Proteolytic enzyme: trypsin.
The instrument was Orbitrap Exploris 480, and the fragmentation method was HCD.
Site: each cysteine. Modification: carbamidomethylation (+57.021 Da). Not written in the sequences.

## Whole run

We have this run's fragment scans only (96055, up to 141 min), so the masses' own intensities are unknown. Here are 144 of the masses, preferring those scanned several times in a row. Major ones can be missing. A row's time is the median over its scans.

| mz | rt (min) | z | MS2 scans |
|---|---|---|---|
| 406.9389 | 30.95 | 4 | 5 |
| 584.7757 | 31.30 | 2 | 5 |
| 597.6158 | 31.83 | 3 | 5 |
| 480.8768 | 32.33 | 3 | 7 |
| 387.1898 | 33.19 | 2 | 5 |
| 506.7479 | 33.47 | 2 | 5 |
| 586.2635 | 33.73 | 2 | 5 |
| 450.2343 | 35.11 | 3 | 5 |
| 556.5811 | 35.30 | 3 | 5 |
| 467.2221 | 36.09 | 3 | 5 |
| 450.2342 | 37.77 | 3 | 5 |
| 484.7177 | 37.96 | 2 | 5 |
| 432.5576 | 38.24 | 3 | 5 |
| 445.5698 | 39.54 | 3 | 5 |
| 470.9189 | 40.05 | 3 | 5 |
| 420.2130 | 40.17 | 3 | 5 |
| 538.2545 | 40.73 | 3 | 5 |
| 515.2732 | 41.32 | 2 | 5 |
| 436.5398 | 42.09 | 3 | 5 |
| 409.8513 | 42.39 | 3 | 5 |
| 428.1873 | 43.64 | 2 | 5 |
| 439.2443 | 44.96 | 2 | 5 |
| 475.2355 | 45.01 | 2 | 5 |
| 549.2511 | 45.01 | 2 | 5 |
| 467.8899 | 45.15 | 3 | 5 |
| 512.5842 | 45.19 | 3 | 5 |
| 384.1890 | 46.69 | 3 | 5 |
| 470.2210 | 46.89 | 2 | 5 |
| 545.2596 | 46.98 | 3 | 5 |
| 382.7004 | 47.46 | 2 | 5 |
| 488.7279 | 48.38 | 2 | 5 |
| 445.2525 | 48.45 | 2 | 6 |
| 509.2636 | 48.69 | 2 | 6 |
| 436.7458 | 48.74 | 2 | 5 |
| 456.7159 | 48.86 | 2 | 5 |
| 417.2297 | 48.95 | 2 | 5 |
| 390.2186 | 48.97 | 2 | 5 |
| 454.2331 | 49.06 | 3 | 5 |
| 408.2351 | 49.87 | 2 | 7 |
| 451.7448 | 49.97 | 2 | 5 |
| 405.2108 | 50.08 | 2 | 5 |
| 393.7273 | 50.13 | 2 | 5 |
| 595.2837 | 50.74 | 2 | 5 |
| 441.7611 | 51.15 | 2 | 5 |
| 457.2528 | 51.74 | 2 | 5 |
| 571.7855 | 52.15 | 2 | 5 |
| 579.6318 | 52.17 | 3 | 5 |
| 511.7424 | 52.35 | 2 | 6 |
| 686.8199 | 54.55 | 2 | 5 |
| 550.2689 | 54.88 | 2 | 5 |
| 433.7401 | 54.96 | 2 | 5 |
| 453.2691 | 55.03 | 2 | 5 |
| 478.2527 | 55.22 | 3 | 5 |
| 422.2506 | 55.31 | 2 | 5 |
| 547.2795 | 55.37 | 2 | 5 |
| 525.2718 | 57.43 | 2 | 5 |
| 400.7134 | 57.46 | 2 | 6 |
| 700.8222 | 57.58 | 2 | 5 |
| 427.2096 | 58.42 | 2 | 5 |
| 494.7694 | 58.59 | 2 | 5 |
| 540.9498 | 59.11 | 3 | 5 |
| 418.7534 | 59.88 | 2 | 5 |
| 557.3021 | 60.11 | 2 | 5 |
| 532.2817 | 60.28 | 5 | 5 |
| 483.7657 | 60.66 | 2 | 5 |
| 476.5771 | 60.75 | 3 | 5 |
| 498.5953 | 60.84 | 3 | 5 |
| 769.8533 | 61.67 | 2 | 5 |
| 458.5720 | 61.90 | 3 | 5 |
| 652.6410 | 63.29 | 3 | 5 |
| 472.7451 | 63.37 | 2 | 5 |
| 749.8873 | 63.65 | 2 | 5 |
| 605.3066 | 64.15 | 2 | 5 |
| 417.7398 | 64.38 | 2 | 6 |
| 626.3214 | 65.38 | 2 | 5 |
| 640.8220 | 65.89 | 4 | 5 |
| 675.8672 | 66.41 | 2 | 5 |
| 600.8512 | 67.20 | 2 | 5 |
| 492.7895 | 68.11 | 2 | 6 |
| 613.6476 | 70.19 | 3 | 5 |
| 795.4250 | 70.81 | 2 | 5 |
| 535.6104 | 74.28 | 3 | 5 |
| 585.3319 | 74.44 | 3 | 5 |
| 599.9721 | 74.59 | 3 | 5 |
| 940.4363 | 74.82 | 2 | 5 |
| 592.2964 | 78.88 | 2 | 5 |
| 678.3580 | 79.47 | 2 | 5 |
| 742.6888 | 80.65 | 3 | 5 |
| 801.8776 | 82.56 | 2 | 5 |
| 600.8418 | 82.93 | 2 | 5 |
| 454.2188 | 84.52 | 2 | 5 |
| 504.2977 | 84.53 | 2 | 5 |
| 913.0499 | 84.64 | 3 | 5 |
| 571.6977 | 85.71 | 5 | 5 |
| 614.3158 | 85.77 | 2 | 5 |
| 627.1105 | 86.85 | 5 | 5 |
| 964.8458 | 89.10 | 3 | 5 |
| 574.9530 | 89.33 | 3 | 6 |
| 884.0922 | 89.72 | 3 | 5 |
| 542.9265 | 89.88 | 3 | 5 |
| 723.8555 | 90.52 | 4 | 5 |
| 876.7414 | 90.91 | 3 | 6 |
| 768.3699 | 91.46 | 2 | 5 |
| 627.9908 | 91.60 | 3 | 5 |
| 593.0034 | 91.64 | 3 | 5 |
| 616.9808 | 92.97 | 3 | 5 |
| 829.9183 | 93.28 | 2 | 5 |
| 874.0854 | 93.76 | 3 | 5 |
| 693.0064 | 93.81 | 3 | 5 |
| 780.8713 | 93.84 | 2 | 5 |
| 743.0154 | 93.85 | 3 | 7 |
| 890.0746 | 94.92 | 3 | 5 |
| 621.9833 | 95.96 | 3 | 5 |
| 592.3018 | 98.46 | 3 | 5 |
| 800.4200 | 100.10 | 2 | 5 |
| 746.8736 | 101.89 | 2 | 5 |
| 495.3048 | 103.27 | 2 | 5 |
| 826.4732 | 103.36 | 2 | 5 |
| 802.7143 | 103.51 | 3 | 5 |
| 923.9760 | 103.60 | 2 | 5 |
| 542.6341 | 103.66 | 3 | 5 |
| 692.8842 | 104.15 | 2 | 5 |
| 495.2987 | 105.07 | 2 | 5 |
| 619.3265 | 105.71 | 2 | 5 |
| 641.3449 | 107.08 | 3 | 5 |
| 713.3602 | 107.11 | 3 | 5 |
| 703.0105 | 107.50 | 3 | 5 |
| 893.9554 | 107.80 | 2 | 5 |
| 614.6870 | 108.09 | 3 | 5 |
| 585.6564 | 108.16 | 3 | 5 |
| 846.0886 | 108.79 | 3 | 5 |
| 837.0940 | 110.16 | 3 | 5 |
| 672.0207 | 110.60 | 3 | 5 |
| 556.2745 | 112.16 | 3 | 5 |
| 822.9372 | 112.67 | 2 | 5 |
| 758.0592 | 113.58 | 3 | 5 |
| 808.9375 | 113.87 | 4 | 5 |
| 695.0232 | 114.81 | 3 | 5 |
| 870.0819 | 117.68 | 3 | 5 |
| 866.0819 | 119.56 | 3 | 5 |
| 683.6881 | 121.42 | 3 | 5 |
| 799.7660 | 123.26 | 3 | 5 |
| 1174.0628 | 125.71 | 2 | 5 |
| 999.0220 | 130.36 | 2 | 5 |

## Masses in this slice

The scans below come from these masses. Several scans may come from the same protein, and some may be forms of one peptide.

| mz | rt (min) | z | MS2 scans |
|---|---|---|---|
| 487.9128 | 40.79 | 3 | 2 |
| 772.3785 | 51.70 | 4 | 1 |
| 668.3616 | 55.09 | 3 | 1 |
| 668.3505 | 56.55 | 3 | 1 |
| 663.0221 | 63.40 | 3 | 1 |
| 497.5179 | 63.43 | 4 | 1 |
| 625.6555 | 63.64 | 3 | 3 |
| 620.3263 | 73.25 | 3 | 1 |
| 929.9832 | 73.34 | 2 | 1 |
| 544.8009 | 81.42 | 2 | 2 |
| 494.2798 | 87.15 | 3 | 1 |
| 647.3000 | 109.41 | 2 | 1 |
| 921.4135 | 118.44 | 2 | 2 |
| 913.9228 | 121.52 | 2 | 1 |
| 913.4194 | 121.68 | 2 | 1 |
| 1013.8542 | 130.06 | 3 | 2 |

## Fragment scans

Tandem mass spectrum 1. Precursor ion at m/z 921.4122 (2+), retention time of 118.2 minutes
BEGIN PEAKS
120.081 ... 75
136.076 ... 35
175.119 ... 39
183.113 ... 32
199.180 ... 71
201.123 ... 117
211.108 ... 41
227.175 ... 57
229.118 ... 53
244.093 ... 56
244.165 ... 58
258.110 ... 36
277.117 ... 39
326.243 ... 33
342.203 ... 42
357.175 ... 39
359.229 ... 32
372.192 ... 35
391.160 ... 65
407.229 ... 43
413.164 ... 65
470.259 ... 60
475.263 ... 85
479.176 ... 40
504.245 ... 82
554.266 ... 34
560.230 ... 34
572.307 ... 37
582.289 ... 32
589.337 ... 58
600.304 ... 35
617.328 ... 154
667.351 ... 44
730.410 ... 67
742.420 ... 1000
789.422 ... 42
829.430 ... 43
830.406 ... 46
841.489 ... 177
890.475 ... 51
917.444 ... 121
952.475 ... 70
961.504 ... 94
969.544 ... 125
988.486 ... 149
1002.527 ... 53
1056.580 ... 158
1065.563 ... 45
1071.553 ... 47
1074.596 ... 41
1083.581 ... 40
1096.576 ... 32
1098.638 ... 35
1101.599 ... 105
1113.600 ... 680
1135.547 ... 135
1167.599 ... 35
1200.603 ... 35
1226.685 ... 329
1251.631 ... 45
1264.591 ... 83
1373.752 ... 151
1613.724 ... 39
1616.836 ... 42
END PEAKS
Proposed peptide: EVSDFEFASYLM(ox)YPK, very likely
Peak identities: 120.081 -> immonium F; 136.076 -> immonium Y; 201.123 -> a2; 211.108 -> b2-H2O; 229.118 -> b2; 244.165 -> y2; 407.229 -> y3; 413.164 -> b4-H2O; 554.266 -> y4; 560.230 -> b5-H2O; 667.351 -> y5; 830.406 -> y6; 917.444 -> y7; 988.486 -> y8; 1071.553 -> y9-CH4SO; 1135.547 -> y9; 1264.591 -> y10; 1613.724 -> y13
Further peaks fit a co-eluting peptide: LLDQFLGSQVPGLGGSVR (2+), giving 175.119 -> y1; 227.175 -> b2; 342.203 -> b3; 470.259 -> b4; 475.263 -> y5; 617.328 -> b5; 730.410 -> b6; 742.420 -> y8; 841.489 -> y9; 969.544 -> y10; 1002.527 -> b9; 1056.580 -> y11; 1101.599 -> b10; 1113.600 -> y12; 1226.685 -> y13; 1373.752 -> y14; 1616.836 -> y16

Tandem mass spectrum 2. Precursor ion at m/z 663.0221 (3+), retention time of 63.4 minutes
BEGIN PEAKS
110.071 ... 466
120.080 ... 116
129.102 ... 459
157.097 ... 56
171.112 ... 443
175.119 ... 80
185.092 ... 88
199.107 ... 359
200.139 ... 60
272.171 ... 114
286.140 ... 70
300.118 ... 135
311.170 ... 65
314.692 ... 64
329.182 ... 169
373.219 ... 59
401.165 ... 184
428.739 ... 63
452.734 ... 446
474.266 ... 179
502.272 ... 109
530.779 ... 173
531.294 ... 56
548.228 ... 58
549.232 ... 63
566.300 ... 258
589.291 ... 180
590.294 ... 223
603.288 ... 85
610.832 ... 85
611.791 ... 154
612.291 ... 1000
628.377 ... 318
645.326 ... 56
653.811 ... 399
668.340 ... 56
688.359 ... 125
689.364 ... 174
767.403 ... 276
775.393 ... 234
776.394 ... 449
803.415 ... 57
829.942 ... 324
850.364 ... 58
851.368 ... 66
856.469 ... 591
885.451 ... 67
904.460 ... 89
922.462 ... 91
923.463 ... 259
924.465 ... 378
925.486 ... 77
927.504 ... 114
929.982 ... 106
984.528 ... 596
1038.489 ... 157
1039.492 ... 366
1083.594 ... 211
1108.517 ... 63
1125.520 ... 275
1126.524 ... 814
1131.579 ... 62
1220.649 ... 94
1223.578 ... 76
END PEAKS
Proposed peptide: KAEPGNAVHVGAPMPGVISR, near certain
Peak identities: 110.071 -> immonium H; 175.119 -> y1; 200.139 -> b2; 311.170 -> b3-H2O; 314.692 -> y6²⁺; 329.182 -> b3; 428.739 -> y8²⁺; 452.734 -> b9²⁺; 502.272 -> b10²⁺; 530.779 -> b11²⁺; 566.300 -> b12²⁺; 610.832 -> y12²⁺; 628.377 -> y6; 668.340 -> b7; 767.403 -> b8; 829.942 -> y17²⁺; 856.469 -> y8; 885.451 -> y18-H2O²⁺; 904.460 -> b9; 927.504 -> y9; 929.982 -> y19²⁺; 984.528 -> y10; 1083.594 -> y11; 1131.579 -> b12; 1220.649 -> y12
Further peaks fit a co-eluting peptide: TPSDFSVDTTPR (2+), giving 199.107 -> b2; 272.171 -> y2; 286.140 -> b3; 373.219 -> y3; 401.165 -> b4; 474.266 -> y4; 589.291 -> y5; 688.359 -> y6; 775.393 -> y7; 922.462 -> y8

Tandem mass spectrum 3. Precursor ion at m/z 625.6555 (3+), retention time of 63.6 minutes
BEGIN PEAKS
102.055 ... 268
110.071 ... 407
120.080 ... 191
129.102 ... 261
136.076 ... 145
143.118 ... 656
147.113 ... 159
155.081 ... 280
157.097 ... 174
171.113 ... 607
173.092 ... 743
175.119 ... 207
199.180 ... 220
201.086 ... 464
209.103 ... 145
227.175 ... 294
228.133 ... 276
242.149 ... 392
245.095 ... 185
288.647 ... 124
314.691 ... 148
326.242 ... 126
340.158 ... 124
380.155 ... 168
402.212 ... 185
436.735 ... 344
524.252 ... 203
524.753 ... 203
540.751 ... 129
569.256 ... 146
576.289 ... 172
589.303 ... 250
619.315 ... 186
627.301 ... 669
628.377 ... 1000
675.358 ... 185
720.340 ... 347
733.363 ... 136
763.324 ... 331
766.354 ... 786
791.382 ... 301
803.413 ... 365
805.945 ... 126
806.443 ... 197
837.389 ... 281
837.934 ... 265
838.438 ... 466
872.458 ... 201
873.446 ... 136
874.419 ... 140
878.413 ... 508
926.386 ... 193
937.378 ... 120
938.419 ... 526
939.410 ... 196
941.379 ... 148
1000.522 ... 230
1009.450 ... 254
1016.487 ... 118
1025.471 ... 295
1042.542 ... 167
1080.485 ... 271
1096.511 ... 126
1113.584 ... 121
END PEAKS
Compared with scan 2, the neutral mass is about 112.10 Da lighter. Shared peaks include scan 2's y1, y6 and y6²⁺.
Proposed peptide: AEPGNAVHVGAPM(ox)PGVISR, very likely
Peak identities: 102.055 -> immonium E; 110.071 -> immonium H; 173.092 -> a2; 175.119 -> y1; 201.086 -> b2; 228.133 -> int VGA; 314.691 -> y6²⁺; 340.158 -> int PGNA; 436.735 -> y8²⁺; 576.289 -> int PGNAVH; 628.377 -> y6; 805.945 -> y17-CH4SO²⁺; 806.443 -> y17-CH4SO²⁺ iso1; 837.934 -> y17²⁺; 838.438 -> y17²⁺ iso1; 872.458 -> y8; 1000.522 -> y10

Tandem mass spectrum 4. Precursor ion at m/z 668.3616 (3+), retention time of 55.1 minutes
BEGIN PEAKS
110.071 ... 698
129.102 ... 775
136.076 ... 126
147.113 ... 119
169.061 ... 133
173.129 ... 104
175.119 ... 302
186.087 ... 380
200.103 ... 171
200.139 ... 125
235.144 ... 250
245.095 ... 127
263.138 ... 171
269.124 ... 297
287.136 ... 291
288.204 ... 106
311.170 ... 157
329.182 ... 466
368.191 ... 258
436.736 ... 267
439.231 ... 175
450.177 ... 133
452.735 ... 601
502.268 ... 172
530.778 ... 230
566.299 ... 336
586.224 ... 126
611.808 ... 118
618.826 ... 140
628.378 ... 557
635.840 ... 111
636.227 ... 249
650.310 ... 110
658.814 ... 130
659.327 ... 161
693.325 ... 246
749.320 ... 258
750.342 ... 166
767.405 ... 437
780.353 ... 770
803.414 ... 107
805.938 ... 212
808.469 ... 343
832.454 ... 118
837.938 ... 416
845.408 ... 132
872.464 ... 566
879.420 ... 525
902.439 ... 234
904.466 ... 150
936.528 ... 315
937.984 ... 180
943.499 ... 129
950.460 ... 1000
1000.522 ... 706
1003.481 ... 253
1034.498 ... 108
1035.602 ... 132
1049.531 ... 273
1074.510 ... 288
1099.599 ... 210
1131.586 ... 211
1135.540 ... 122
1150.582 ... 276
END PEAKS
Compared with scan 2, the neutral mass is about 16.02 Da heavier. Recurring here: that scan's b9, b9²⁺, b10²⁺, b11²⁺, b12, b12²⁺, y1 and y6. Shifted by that mass, divided by the ion's charge: that scan's y11 to 1099.599, y12²⁺ to 618.826, y17²⁺ to 837.938, y19²⁺ to 937.984.
Proposed peptide: KAEPGNAVHVGAPM(ox)PGVISR, very likely
Peak identities: 110.071 -> immonium H; 175.119 -> y1; 186.087 -> int NA; 200.139 -> b2; 245.095 -> int PM(ox); 269.124 -> int PGN; 311.170 -> b3-H2O; 329.182 -> b3; 436.736 -> y8²⁺; 439.231 -> int PGNAV; 452.735 -> b9²⁺; 502.268 -> b10²⁺; 530.778 -> b11²⁺; 566.299 -> b12²⁺; 618.826 -> y12²⁺; 628.378 -> y6; 767.405 -> b8; 805.938 -> y17-CH4SO²⁺; 808.469 -> y8-CH4SO; 837.938 -> y17²⁺; 872.464 -> y8; 904.466 -> b9; 936.528 -> y10-CH4SO; 937.984 -> y19²⁺; 943.499 -> y9; 1000.522 -> y10; 1099.599 -> y11; 1131.586 -> b12

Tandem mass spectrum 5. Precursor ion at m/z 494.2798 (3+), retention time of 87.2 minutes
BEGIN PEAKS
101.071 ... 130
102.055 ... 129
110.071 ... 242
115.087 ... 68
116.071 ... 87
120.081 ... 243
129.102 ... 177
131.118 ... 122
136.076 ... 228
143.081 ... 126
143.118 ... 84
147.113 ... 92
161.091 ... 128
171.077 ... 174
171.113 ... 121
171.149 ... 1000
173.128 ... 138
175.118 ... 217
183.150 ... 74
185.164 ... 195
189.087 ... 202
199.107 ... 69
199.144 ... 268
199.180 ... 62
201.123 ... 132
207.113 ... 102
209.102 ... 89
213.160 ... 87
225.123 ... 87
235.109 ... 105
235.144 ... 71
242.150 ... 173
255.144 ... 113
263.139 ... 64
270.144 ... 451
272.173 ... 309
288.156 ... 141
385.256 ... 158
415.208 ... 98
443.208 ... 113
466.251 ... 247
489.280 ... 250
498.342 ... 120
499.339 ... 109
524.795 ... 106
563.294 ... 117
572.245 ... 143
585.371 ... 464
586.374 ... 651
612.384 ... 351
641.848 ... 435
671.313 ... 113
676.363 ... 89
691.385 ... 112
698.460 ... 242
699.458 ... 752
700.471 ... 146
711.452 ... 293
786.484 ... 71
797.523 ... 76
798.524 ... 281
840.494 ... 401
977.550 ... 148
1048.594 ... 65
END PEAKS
Proposed peptide: VVSFAHEVGGLIPR, near certain
Peak identities: 102.055 -> immonium E; 110.071 -> immonium H; 120.081 -> immonium F; 171.149 -> a2; 175.118 -> y1; 199.144 -> b2; 255.144 -> y2-NH3; 272.173 -> y2; 385.256 -> y3; 489.280 -> y9²⁺; 498.342 -> y4; 524.795 -> y10²⁺; 612.384 -> y6; 641.848 -> y12²⁺; 691.385 -> y13²⁺; 711.452 -> y7; 840.494 -> y8; 977.550 -> y9; 1048.594 -> y10

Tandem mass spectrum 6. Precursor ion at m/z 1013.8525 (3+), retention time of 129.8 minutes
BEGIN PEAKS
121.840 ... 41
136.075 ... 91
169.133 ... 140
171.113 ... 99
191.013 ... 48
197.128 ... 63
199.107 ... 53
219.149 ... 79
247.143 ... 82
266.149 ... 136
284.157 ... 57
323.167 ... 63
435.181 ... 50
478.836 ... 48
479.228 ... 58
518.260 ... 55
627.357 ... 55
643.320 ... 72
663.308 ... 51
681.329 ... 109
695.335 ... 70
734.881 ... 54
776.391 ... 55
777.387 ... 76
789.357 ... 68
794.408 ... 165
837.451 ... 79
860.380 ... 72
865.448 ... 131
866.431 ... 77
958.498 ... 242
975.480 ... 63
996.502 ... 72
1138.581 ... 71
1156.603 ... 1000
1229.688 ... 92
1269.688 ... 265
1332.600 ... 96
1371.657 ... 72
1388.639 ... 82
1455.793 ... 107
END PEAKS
Proposed peptide: VFTDFALASDTYGPVSVLPTPAYFYGLK, very likely
Peak identities: 136.075 -> immonium Y; 169.133 -> int PV-CO; 171.113 -> int GL; 197.128 -> int PV; 199.107 -> int PT; 219.149 -> a2; 247.143 -> b2; 479.228 -> int PAYF; 627.357 -> y5; 663.308 -> b6-H2O; 681.329 -> b6; 776.391 -> b7-H2O; 794.408 -> b7; 837.451 -> a8; 865.448 -> b8; 958.498 -> y8; 1138.581 -> y10-H2O; 1156.603 -> y10; 1269.688 -> y11; 1388.639 -> b13; 1455.793 -> y13

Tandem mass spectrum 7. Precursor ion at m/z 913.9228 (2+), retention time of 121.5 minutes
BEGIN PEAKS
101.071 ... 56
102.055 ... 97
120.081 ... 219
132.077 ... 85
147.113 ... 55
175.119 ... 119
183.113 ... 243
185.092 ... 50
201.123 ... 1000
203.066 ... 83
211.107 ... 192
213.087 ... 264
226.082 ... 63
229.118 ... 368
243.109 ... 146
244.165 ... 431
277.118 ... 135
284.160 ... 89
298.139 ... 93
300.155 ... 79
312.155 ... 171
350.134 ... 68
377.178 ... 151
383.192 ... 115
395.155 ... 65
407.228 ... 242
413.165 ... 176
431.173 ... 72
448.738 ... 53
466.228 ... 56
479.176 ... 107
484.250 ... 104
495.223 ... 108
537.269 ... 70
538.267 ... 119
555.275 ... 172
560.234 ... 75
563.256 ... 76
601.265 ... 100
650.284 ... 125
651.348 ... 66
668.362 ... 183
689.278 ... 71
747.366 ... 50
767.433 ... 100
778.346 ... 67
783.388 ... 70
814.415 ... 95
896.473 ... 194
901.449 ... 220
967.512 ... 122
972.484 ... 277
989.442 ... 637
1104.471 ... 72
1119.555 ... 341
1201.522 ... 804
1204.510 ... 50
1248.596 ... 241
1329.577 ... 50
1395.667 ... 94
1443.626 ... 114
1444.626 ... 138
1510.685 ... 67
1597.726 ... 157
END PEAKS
Proposed peptide: EVSDFEFASYLMYPK with an M+1 precursor, near certain
Peak identities: 102.055 -> a1; 120.081 -> immonium F; 147.113 -> y1; 201.123 -> a2; 203.066 -> int SD; 211.107 -> b2-H2O; 229.118 -> b2; 244.165 -> y2; 277.118 -> int FE; 298.139 -> b3-H2O; 350.134 -> int SDF; 407.228 -> y3; 413.165 -> b4-H2O; 431.173 -> b4; 479.176 -> int SDFE; 495.223 -> int FEFA; 538.267 -> y4; 560.234 -> b5-H2O; 651.348 -> y5; 689.278 -> b6-H2O; 814.415 -> y6; 901.449 -> y7; 972.484 -> y8; 1119.555 -> y9; 1248.596 -> y10; 1395.667 -> y11; 1510.685 -> y12; 1597.726 -> y13

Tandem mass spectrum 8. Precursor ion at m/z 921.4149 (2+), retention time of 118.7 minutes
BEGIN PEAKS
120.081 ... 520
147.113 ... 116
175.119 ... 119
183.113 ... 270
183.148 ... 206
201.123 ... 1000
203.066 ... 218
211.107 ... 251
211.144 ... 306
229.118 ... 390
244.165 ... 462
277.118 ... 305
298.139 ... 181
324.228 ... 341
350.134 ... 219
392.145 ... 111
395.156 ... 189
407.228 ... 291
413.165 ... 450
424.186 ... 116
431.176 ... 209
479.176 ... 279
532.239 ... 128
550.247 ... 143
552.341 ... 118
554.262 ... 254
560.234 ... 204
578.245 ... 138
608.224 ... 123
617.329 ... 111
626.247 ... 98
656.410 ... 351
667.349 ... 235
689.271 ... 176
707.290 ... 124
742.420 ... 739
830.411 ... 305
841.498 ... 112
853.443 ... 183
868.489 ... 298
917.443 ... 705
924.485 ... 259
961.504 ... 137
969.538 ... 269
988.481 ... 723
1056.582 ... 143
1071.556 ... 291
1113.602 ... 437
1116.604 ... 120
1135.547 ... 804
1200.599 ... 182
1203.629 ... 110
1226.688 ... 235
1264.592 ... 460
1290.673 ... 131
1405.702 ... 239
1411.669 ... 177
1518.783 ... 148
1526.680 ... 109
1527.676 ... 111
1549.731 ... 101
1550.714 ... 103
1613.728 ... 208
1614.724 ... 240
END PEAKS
Same precursor as scan 1 and at about the same time. Recurring here: that scan's y4, y5, y6, y7, y8, y9, y10 and y13.
Proposed peptide: EVSDFEFASYLM(ox)YPK, near certain
Peak identities: 120.081 -> immonium F; 147.113 -> y1; 201.123 -> a2; 203.066 -> int SD; 211.107 -> b2-H2O; 229.118 -> b2; 244.165 -> y2; 277.118 -> int FE; 298.139 -> b3-H2O; 350.134 -> int SDF; 392.145 -> int DFE; 407.228 -> y3; 413.165 -> b4-H2O; 424.186 -> int FEF; 431.176 -> b4; 479.176 -> int SDFE; 550.247 -> a5; 554.262 -> y4; 560.234 -> b5-H2O; 578.245 -> b5; 667.349 -> y5; 689.271 -> b6-H2O; 707.290 -> b6; 830.411 -> y6; 853.443 -> y7-CH4SO; 917.443 -> y7; 924.485 -> y8-CH4SO; 988.481 -> y8; 1071.556 -> y9-CH4SO; 1135.547 -> y9; 1200.599 -> y10-CH4SO; 1264.592 -> y10; 1411.669 -> y11; 1526.680 -> y12; 1527.676 -> y12 iso1; 1613.728 -> y13; 1614.724 -> y13 iso1
Further peaks fit a co-eluting peptide: LLDQFLGSQVPGLGGSVR (2+), giving 175.119 -> y1; 617.329 -> b5; 742.420 -> y8; 1056.582 -> y11; 1113.602 -> y12; 1226.688 -> y13

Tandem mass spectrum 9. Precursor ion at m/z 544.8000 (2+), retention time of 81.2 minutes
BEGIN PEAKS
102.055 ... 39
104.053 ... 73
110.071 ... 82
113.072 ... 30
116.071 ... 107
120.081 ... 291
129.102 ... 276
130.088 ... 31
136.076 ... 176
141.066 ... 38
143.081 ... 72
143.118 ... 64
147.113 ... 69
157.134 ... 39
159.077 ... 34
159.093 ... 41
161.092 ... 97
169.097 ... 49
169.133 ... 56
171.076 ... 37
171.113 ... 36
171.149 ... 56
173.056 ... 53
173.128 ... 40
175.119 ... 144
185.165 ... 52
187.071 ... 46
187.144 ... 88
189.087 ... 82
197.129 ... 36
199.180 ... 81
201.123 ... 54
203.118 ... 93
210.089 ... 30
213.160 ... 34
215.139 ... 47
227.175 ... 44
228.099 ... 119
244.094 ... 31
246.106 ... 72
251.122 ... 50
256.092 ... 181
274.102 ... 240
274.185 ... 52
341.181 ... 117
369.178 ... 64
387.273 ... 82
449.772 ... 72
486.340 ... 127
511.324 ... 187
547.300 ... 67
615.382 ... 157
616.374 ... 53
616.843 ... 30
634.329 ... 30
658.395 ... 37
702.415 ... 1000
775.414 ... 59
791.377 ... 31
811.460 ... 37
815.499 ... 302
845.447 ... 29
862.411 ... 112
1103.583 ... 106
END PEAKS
Proposed peptide: DGTISEVLVR, near certain
Peak identities: 102.055 -> immonium E; 141.066 -> int GT-H2O; 159.077 -> int GT; 173.056 -> b2; 173.128 -> int IS-CO; 175.119 -> y1; 185.165 -> int VL-CO; 187.144 -> int TI-CO; 197.129 -> int TI-H2O; 201.123 -> int IS; 213.160 -> int VL; 215.139 -> int TI; 246.106 -> a3; 256.092 -> b3-H2O; 274.102 -> b3; 274.185 -> y2; 369.178 -> b4-H2O; 387.273 -> y3; 449.772 -> y8-H2O²⁺; 486.340 -> y4; 615.382 -> y5; 702.415 -> y6; 815.499 -> y7

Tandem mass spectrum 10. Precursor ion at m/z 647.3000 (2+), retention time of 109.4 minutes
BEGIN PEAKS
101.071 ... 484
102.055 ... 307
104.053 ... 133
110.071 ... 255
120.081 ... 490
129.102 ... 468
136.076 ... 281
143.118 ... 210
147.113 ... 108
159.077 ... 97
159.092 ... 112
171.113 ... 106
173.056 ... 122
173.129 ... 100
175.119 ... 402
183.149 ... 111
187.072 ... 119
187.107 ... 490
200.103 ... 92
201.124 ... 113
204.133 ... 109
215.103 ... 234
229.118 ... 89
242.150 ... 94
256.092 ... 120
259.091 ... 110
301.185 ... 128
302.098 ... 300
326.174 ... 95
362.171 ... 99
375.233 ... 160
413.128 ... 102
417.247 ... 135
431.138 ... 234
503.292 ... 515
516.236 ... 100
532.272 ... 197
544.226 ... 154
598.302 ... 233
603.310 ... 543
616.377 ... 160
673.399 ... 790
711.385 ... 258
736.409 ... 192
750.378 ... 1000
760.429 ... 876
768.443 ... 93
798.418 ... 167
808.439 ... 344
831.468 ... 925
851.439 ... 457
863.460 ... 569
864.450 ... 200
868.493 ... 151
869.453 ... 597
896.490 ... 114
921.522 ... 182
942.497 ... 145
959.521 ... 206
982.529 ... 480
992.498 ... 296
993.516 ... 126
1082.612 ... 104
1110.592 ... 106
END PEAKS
Proposed peptide: DGEELFADIER, near certain
Peak identities: 102.055 -> immonium E; 120.081 -> immonium F; 173.056 -> b2; 175.119 -> y1; 302.098 -> b3; 413.128 -> b4-H2O; 417.247 -> y3; 431.138 -> b4; 532.272 -> y4; 544.226 -> b5; 603.310 -> y5; 750.378 -> y6; 863.460 -> y7; 992.498 -> y8
Further peaks fit a co-eluting peptide: DVFVHISALQASGIQSLR (3+), giving 215.103 -> b2; 362.171 -> b3; 375.233 -> y3; 503.292 -> y4; 598.302 -> b5; 616.377 -> y5; 673.399 -> y6; 711.385 -> b6; 760.429 -> y7; 798.418 -> b7; 831.468 -> y8; 869.453 -> b8; 959.521 -> y9; 982.529 -> b9; 1110.592 -> b10

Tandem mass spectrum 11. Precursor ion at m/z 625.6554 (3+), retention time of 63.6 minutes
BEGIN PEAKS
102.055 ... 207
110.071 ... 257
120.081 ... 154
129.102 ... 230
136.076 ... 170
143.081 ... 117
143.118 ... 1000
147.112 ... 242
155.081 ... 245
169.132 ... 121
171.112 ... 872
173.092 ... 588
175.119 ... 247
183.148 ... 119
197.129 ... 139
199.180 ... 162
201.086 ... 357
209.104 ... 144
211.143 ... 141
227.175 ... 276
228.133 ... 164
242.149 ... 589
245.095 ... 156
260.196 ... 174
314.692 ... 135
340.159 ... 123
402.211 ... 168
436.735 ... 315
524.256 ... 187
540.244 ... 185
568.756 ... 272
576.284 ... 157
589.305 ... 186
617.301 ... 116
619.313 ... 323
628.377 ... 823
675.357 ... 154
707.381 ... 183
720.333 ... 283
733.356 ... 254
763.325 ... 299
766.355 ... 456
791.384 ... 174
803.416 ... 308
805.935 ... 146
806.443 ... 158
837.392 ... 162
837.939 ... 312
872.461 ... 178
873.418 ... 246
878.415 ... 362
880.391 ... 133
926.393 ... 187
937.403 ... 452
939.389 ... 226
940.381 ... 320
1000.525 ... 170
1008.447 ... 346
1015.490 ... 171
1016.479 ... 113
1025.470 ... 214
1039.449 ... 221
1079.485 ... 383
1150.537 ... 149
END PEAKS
Same precursor as scan 3 and at about the same time. Shared peaks include scan 3's b2, y1, y6, y6²⁺, y8, y8²⁺, y10 and y17²⁺.
Proposed peptide: AEPGNAVHVGAPM(ox)PGVISR, very likely
Peak identities: 102.055 -> immonium E; 110.071 -> immonium H; 173.092 -> a2; 175.119 -> y1; 201.086 -> b2; 228.133 -> int VGA; 314.692 -> y6²⁺; 340.159 -> int PGNA; 436.735 -> y8²⁺; 540.244 -> b6; 576.284 -> int PGNAVH; 628.377 -> y6; 805.935 -> y17-CH4SO²⁺; 806.443 -> y17-CH4SO²⁺ iso1; 837.939 -> y17²⁺; 872.461 -> y8; 1000.525 -> y10
Further peaks fit a co-eluting peptide: AVAAGM(ox)NPM(ox)DLK (2+), giving 147.112 -> y1; 171.112 -> b2; 242.149 -> b3; 260.196 -> y2; 619.313 -> y5; 733.356 -> y6; 880.391 -> y7; 1008.447 -> y9; 1079.485 -> y10

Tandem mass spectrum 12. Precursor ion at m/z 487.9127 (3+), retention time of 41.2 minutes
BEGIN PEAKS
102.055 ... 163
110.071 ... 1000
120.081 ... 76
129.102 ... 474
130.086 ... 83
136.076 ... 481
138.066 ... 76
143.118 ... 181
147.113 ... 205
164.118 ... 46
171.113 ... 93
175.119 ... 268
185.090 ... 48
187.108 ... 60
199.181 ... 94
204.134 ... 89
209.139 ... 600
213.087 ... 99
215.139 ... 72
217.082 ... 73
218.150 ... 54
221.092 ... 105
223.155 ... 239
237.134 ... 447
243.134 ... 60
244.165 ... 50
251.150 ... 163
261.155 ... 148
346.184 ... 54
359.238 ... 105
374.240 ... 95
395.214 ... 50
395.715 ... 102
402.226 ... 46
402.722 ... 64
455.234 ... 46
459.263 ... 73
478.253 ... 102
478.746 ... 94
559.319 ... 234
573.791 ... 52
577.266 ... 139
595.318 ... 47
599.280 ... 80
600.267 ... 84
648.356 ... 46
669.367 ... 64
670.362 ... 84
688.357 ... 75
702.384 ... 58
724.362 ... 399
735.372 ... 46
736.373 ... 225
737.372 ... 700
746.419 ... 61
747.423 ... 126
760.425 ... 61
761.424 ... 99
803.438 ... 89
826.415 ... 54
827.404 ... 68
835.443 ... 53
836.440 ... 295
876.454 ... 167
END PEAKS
Proposed peptide: unassigned

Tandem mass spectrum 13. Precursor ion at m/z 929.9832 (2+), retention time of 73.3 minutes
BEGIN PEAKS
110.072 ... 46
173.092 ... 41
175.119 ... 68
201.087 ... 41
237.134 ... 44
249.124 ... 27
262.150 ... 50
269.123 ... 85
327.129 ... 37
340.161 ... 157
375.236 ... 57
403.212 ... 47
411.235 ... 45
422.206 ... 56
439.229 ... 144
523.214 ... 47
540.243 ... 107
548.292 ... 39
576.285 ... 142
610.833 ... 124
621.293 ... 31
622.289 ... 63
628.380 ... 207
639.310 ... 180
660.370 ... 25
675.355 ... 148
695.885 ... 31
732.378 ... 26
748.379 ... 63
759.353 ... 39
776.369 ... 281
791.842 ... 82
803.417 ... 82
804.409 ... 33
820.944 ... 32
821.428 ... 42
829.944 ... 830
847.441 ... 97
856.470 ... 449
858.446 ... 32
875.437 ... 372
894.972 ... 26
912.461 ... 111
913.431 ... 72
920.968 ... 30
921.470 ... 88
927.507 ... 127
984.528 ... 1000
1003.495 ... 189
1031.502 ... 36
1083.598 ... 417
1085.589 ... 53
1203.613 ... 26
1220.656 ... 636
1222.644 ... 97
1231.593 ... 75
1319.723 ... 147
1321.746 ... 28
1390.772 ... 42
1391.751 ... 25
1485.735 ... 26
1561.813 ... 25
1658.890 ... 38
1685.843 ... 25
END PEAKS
Compared with scan 11, this peptide measures about 15.99 Da lighter. The peaks in common include that scan's b2, b6, y1 and y6. Shifted by that mass, divided by the ion's charge: that scan's y8 to 856.470, y10 to 984.528, y17²⁺ to 829.944.
Proposed peptide: AEPGNAVHVGAPMPGVISR, near certain
Peak identities: 110.072 -> immonium H; 173.092 -> a2; 175.119 -> y1; 201.087 -> b2; 237.134 -> int VH; 262.150 -> y2; 269.123 -> int PGN; 340.161 -> int PGNA; 375.236 -> y3; 439.229 -> int PGNAV; 523.214 -> b6-NH3; 540.243 -> b6; 576.285 -> int PGNAVH; 610.833 -> y12²⁺; 621.293 -> b7-H2O; 622.289 -> b7-NH3; 628.380 -> y6; 639.310 -> b7; 660.370 -> y13²⁺; 695.885 -> y14²⁺; 748.379 -> a8; 776.369 -> b8; 820.944 -> y17-H2O²⁺; 821.428 -> y17-NH3²⁺; 829.944 -> y17²⁺; 847.441 -> a9; 856.470 -> y8; 875.437 -> b9; 921.470 -> parent-NH3²⁺; 927.507 -> y9; 984.528 -> y10; 1003.495 -> b11; 1083.598 -> y11; 1220.656 -> y12; 1231.593 -> b13; 1319.723 -> y13; 1390.772 -> y14; 1561.813 -> y16; 1658.890 -> y17

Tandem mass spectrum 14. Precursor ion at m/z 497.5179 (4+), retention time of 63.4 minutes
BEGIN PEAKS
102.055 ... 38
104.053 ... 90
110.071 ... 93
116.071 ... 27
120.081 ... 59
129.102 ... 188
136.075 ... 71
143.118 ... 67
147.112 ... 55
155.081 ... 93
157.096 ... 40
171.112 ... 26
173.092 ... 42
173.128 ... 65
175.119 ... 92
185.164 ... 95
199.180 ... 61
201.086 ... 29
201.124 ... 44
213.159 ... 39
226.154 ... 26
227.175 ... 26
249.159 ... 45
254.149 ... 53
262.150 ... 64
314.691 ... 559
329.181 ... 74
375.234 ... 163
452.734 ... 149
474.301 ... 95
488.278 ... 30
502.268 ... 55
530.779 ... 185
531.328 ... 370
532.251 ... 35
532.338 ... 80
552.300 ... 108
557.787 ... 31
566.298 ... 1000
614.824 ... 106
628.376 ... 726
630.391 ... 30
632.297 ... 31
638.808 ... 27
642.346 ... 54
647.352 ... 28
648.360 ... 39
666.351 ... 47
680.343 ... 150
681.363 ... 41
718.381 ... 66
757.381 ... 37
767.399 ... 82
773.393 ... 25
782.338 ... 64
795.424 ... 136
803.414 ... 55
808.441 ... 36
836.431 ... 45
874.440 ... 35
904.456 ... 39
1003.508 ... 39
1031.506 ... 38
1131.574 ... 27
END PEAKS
Same neutral mass as scan 2, in a different charge state and at about the same time. Shared peaks include that scan's b9, b9²⁺, b10²⁺, b11²⁺, b12²⁺, y1, y6 and y6²⁺.
Proposed peptide: KAEPGNAVHVGAPMPGVISR, near certain
Peak identities: 102.055 -> immonium E; 104.053 -> immonium M; 110.071 -> immonium H; 129.102 -> int VG-CO; 143.118 -> int AV-CO; 155.081 -> int PG; 157.096 -> int VG; 171.112 -> int AV; 173.092 -> int AE-CO; 173.128 -> int IS-CO; 175.119 -> y1; 185.164 -> int VI-CO; 201.086 -> int AE; 201.124 -> int IS; 213.159 -> int VI; 254.149 -> int PGV; 262.150 -> y2; 314.691 -> y6²⁺; 329.181 -> b3; 375.234 -> y3; 452.734 -> b9²⁺; 474.301 -> y4; 502.268 -> b10²⁺; 530.779 -> b11²⁺; 531.328 -> y5; 557.787 -> b12-NH3²⁺; 566.298 -> b12²⁺; 614.824 -> b13²⁺; 628.376 -> y6; 680.343 -> b14²⁺; 757.381 -> b16²⁺; 767.399 -> b8; 904.456 -> b9

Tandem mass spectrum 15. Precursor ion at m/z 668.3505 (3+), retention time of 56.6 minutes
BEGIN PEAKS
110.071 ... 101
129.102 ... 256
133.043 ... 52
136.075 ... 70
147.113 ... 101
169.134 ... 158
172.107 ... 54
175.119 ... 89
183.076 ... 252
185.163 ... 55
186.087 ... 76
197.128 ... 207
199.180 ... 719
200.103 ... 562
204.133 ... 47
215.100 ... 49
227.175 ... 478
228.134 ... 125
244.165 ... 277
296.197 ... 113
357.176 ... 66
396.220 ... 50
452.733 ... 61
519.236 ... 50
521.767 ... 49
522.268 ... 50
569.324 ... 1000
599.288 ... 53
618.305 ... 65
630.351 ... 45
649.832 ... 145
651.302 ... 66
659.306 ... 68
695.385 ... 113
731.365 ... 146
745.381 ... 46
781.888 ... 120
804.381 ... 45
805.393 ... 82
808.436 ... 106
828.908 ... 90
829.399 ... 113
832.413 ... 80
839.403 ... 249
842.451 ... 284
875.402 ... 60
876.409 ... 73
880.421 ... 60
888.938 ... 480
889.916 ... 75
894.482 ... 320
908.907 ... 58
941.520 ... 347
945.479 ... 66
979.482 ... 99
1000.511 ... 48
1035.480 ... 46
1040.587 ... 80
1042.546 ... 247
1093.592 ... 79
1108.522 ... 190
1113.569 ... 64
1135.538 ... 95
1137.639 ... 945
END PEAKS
The same precursor as scan 4. Shared peaks include that scan's b9²⁺, y1 and y10.
Proposed peptide: KAEPGNAVHVGAPM(ox)PGVISR, toss-up; alternatively LGEEAAAAKSLRESLASGDK, long shot
Peak identities, taking the likeliest candidate: 110.071 -> immonium H; 175.119 -> y1; 452.733 -> b9²⁺; 521.767 -> b11-H2O²⁺; 522.268 -> b11-NH3²⁺; 651.302 -> b7-NH3; 1000.511 -> y10; 1042.546 -> b11-H2O; 1113.569 -> b12-H2O
Further peaks fit a co-eluting peptide: AQPVVFSAHGVPK (2+), giving 147.113 -> y1; 200.103 -> b2; 244.165 -> y2; 695.385 -> y7; 842.451 -> y8; 941.520 -> y9; 1040.587 -> y10; 1137.639 -> y11

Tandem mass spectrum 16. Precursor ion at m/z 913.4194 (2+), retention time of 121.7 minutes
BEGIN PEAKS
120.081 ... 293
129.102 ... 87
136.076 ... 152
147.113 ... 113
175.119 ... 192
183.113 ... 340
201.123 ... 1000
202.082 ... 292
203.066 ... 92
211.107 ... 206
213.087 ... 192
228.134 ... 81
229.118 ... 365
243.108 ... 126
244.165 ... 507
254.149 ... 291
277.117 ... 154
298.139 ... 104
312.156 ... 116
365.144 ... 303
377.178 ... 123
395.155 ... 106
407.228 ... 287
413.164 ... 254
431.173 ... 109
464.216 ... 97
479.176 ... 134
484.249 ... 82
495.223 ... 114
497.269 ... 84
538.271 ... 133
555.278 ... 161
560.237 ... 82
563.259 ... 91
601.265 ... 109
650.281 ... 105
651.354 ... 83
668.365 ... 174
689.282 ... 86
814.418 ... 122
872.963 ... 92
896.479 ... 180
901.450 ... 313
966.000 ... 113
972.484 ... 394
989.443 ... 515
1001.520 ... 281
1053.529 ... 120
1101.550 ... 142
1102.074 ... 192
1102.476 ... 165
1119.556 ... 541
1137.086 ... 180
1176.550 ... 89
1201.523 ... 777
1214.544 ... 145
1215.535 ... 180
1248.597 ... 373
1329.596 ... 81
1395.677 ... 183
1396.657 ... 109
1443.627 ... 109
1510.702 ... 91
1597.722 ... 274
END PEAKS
Against scan 1, this peptide measures about 15.99 Da lighter. The peaks in common include scan 1's b2, y2 and y3. Shifted by that mass: that scan's y4 to 538.271, y5 to 651.354, y6 to 814.418, y7 to 901.450, y8 to 972.484.
Proposed peptide: EVSDFEFASYLMYPK, near certain
Peak identities: 120.081 -> immonium F; 129.102 -> y1-H2O; 136.076 -> immonium Y; 147.113 -> y1; 201.123 -> a2; 203.066 -> int SD; 211.107 -> b2-H2O; 229.118 -> b2; 244.165 -> y2; 277.117 -> int FE; 298.139 -> b3-H2O; 407.228 -> y3; 413.164 -> b4-H2O; 431.173 -> b4; 479.176 -> int SDFE; 495.223 -> int FEFA; 538.271 -> y4; 560.237 -> b5-H2O; 651.354 -> y5; 689.282 -> b6-H2O; 814.418 -> y6; 901.450 -> y7; 972.484 -> y8; 1101.550 -> y9-H2O; 1119.556 -> y9; 1248.597 -> y10; 1395.677 -> y11; 1510.702 -> y12; 1597.722 -> y13
Further peaks fit a co-eluting peptide: EVPDVATAIVEAVNQPDPNQSWSDR (3+), giving 175.119 -> y1; 377.178 -> y3; 563.259 -> y4; 989.443 -> y8; 1201.523 -> y10; 1443.627 -> y12

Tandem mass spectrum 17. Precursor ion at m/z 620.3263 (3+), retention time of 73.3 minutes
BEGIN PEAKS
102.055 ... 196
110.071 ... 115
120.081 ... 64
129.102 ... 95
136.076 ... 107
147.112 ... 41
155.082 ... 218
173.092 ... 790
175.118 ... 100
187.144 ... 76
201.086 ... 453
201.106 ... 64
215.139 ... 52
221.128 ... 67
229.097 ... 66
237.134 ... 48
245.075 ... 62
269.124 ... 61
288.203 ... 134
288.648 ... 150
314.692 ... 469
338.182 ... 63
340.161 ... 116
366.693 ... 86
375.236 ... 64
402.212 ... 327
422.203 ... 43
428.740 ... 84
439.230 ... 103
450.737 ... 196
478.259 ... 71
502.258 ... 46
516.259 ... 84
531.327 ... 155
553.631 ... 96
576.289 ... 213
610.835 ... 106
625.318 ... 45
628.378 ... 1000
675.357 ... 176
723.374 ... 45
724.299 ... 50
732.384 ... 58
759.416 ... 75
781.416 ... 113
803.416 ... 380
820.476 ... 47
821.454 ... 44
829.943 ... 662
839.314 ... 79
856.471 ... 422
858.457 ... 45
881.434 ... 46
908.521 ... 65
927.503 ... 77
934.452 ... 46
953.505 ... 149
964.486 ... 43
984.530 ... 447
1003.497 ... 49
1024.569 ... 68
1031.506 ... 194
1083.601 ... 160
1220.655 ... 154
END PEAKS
Same neutral mass as scan 13, at another charge and at about the same time. The peaks in common include that scan's y6, y8, y9, y10, y11, y12, y12²⁺ and y17²⁺.
Proposed peptide: AEPGNAVHVGAPMPGVISR, near certain
Peak identities: 102.055 -> immonium E; 110.071 -> immonium H; 155.082 -> int PG; 173.092 -> a2; 175.118 -> y1; 201.086 -> b2; 237.134 -> int VH; 269.124 -> int PGN; 314.692 -> y6²⁺; 340.161 -> int PGNA; 375.236 -> y3; 428.740 -> y8²⁺; 439.230 -> int PGNAV; 531.327 -> y5; 553.631 -> y17³⁺; 576.289 -> int PGNAVH; 610.835 -> y12²⁺; 628.378 -> y6; 759.416 -> y7; 781.416 -> y16²⁺; 829.943 -> y17²⁺; 856.471 -> y8; 927.503 -> y9; 984.530 -> y10; 1003.497 -> b11; 1083.601 -> y11; 1220.655 -> y12

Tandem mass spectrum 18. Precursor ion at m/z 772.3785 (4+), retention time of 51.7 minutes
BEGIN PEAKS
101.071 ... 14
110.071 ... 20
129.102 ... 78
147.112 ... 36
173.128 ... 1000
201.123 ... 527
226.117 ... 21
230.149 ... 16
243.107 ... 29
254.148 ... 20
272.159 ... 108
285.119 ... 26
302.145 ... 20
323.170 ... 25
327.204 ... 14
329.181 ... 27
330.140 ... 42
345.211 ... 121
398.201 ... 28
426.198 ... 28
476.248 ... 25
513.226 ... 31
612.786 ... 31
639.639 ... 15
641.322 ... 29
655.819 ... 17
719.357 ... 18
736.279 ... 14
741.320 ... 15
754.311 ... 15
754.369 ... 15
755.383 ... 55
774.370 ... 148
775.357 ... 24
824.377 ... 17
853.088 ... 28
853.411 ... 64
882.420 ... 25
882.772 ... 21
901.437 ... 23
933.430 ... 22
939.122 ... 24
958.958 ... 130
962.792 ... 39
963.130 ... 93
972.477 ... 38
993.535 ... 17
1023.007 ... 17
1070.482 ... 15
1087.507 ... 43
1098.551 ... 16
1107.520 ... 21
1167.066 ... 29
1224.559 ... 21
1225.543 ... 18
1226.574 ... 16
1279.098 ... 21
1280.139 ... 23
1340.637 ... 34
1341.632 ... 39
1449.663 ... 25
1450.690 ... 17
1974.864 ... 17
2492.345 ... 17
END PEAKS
Proposed peptide: SLAGNSPQGETKPATTPPQHDAEPAQMPTK, near certain
Peak identities: 101.071 -> immonium Q; 110.071 -> immonium H; 129.102 -> y1-H2O; 147.112 -> y1; 173.128 -> a2; 201.123 -> b2; 226.117 -> int PQ; 230.149 -> y2-H2O; 243.107 -> int AGN; 254.148 -> b3-H2O; 272.159 -> b3; 323.170 -> int PPQ; 327.204 -> y3-H2O; 329.181 -> b4; 330.140 -> int AGNS; 345.211 -> y3; 426.198 -> b5-NH3; 476.248 -> y4; 513.226 -> b6-NH3; 612.786 -> y11²⁺; 639.639 -> y18³⁺; 641.322 -> int PQGETK; 853.088 -> y24³⁺; 901.437 -> y8; 939.122 -> y27³⁺; 958.958 -> y18²⁺; 962.792 -> y28³⁺; 963.130 -> y28³⁺ iso1; 972.477 -> y9; 1023.007 -> y19²⁺; 1070.482 -> y10-NH3; 1087.507 -> y10; 1224.559 -> y11; 1279.098 -> y24²⁺; 1449.663 -> y13

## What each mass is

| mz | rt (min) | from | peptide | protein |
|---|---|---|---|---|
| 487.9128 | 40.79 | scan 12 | unknown | - |
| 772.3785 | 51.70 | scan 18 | SLAGNSPQGETKPATTPPQHDAEPAQMPTK | Proline rich protein (Q1MDU0) |
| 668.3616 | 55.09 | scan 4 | KAEPGNAVHVGAPM(ox)PGVISR | Pyruvate carboxylase (Q1MAB7) |
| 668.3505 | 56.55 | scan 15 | KAEPGNAVHVGAPM(ox)PGVISR (uncertain) | Pyruvate carboxylase (Q1MAB7), if the peptide is right |
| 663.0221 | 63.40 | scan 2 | KAEPGNAVHVGAPMPGVISR | Pyruvate carboxylase (Q1MAB7) |
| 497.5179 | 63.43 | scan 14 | KAEPGNAVHVGAPMPGVISR | Pyruvate carboxylase (Q1MAB7) |
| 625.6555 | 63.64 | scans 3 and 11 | AEPGNAVHVGAPM(ox)PGVISR | Pyruvate carboxylase (Q1MAB7) |
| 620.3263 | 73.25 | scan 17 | AEPGNAVHVGAPMPGVISR | Pyruvate carboxylase (Q1MAB7) |
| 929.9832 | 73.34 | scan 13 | AEPGNAVHVGAPMPGVISR | Pyruvate carboxylase (Q1MAB7) |
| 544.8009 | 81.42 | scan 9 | DGTISEVLVR | Pyruvate carboxylase (Q1MAB7) |
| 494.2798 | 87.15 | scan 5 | VVSFAHEVGGLIPR | Proline rich protein (Q1MDU0) |
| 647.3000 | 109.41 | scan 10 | DGEELFADIER | Pyruvate carboxylase (Q1MAB7) |
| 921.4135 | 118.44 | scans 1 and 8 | EVSDFEFASYLM(ox)YPK | Pyruvate carboxylase (Q1MAB7) |
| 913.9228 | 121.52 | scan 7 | EVSDFEFASYLMYPK with an M+1 precursor | Pyruvate carboxylase (Q1MAB7) |
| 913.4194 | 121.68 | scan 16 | EVSDFEFASYLMYPK | Pyruvate carboxylase (Q1MAB7) |
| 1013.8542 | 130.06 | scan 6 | VFTDFALASDTYGPVSVLPTPAYFYGLK | Pyruvate carboxylase (Q1MAB7) |

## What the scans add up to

- Scans 1, 2, 3, 4, 6, 7, 8, 9, 10, 11, 13, 14, 16 and 17: 6 peptides of Pyruvate carboxylase (RL4638, Q1MAB7, Rhizobium johnstonii). These scans cover residues 975-1028, 1078-1097 and 1129-1138 of its 1154 residues. Scan 15 may belong here too.
- Scans 5 and 18: 2 peptides of Proline rich protein (RL3399, Q1MDU0, Rhizobium johnstonii). These scans cover residues 135-164 and 329-342 of its 352 residues.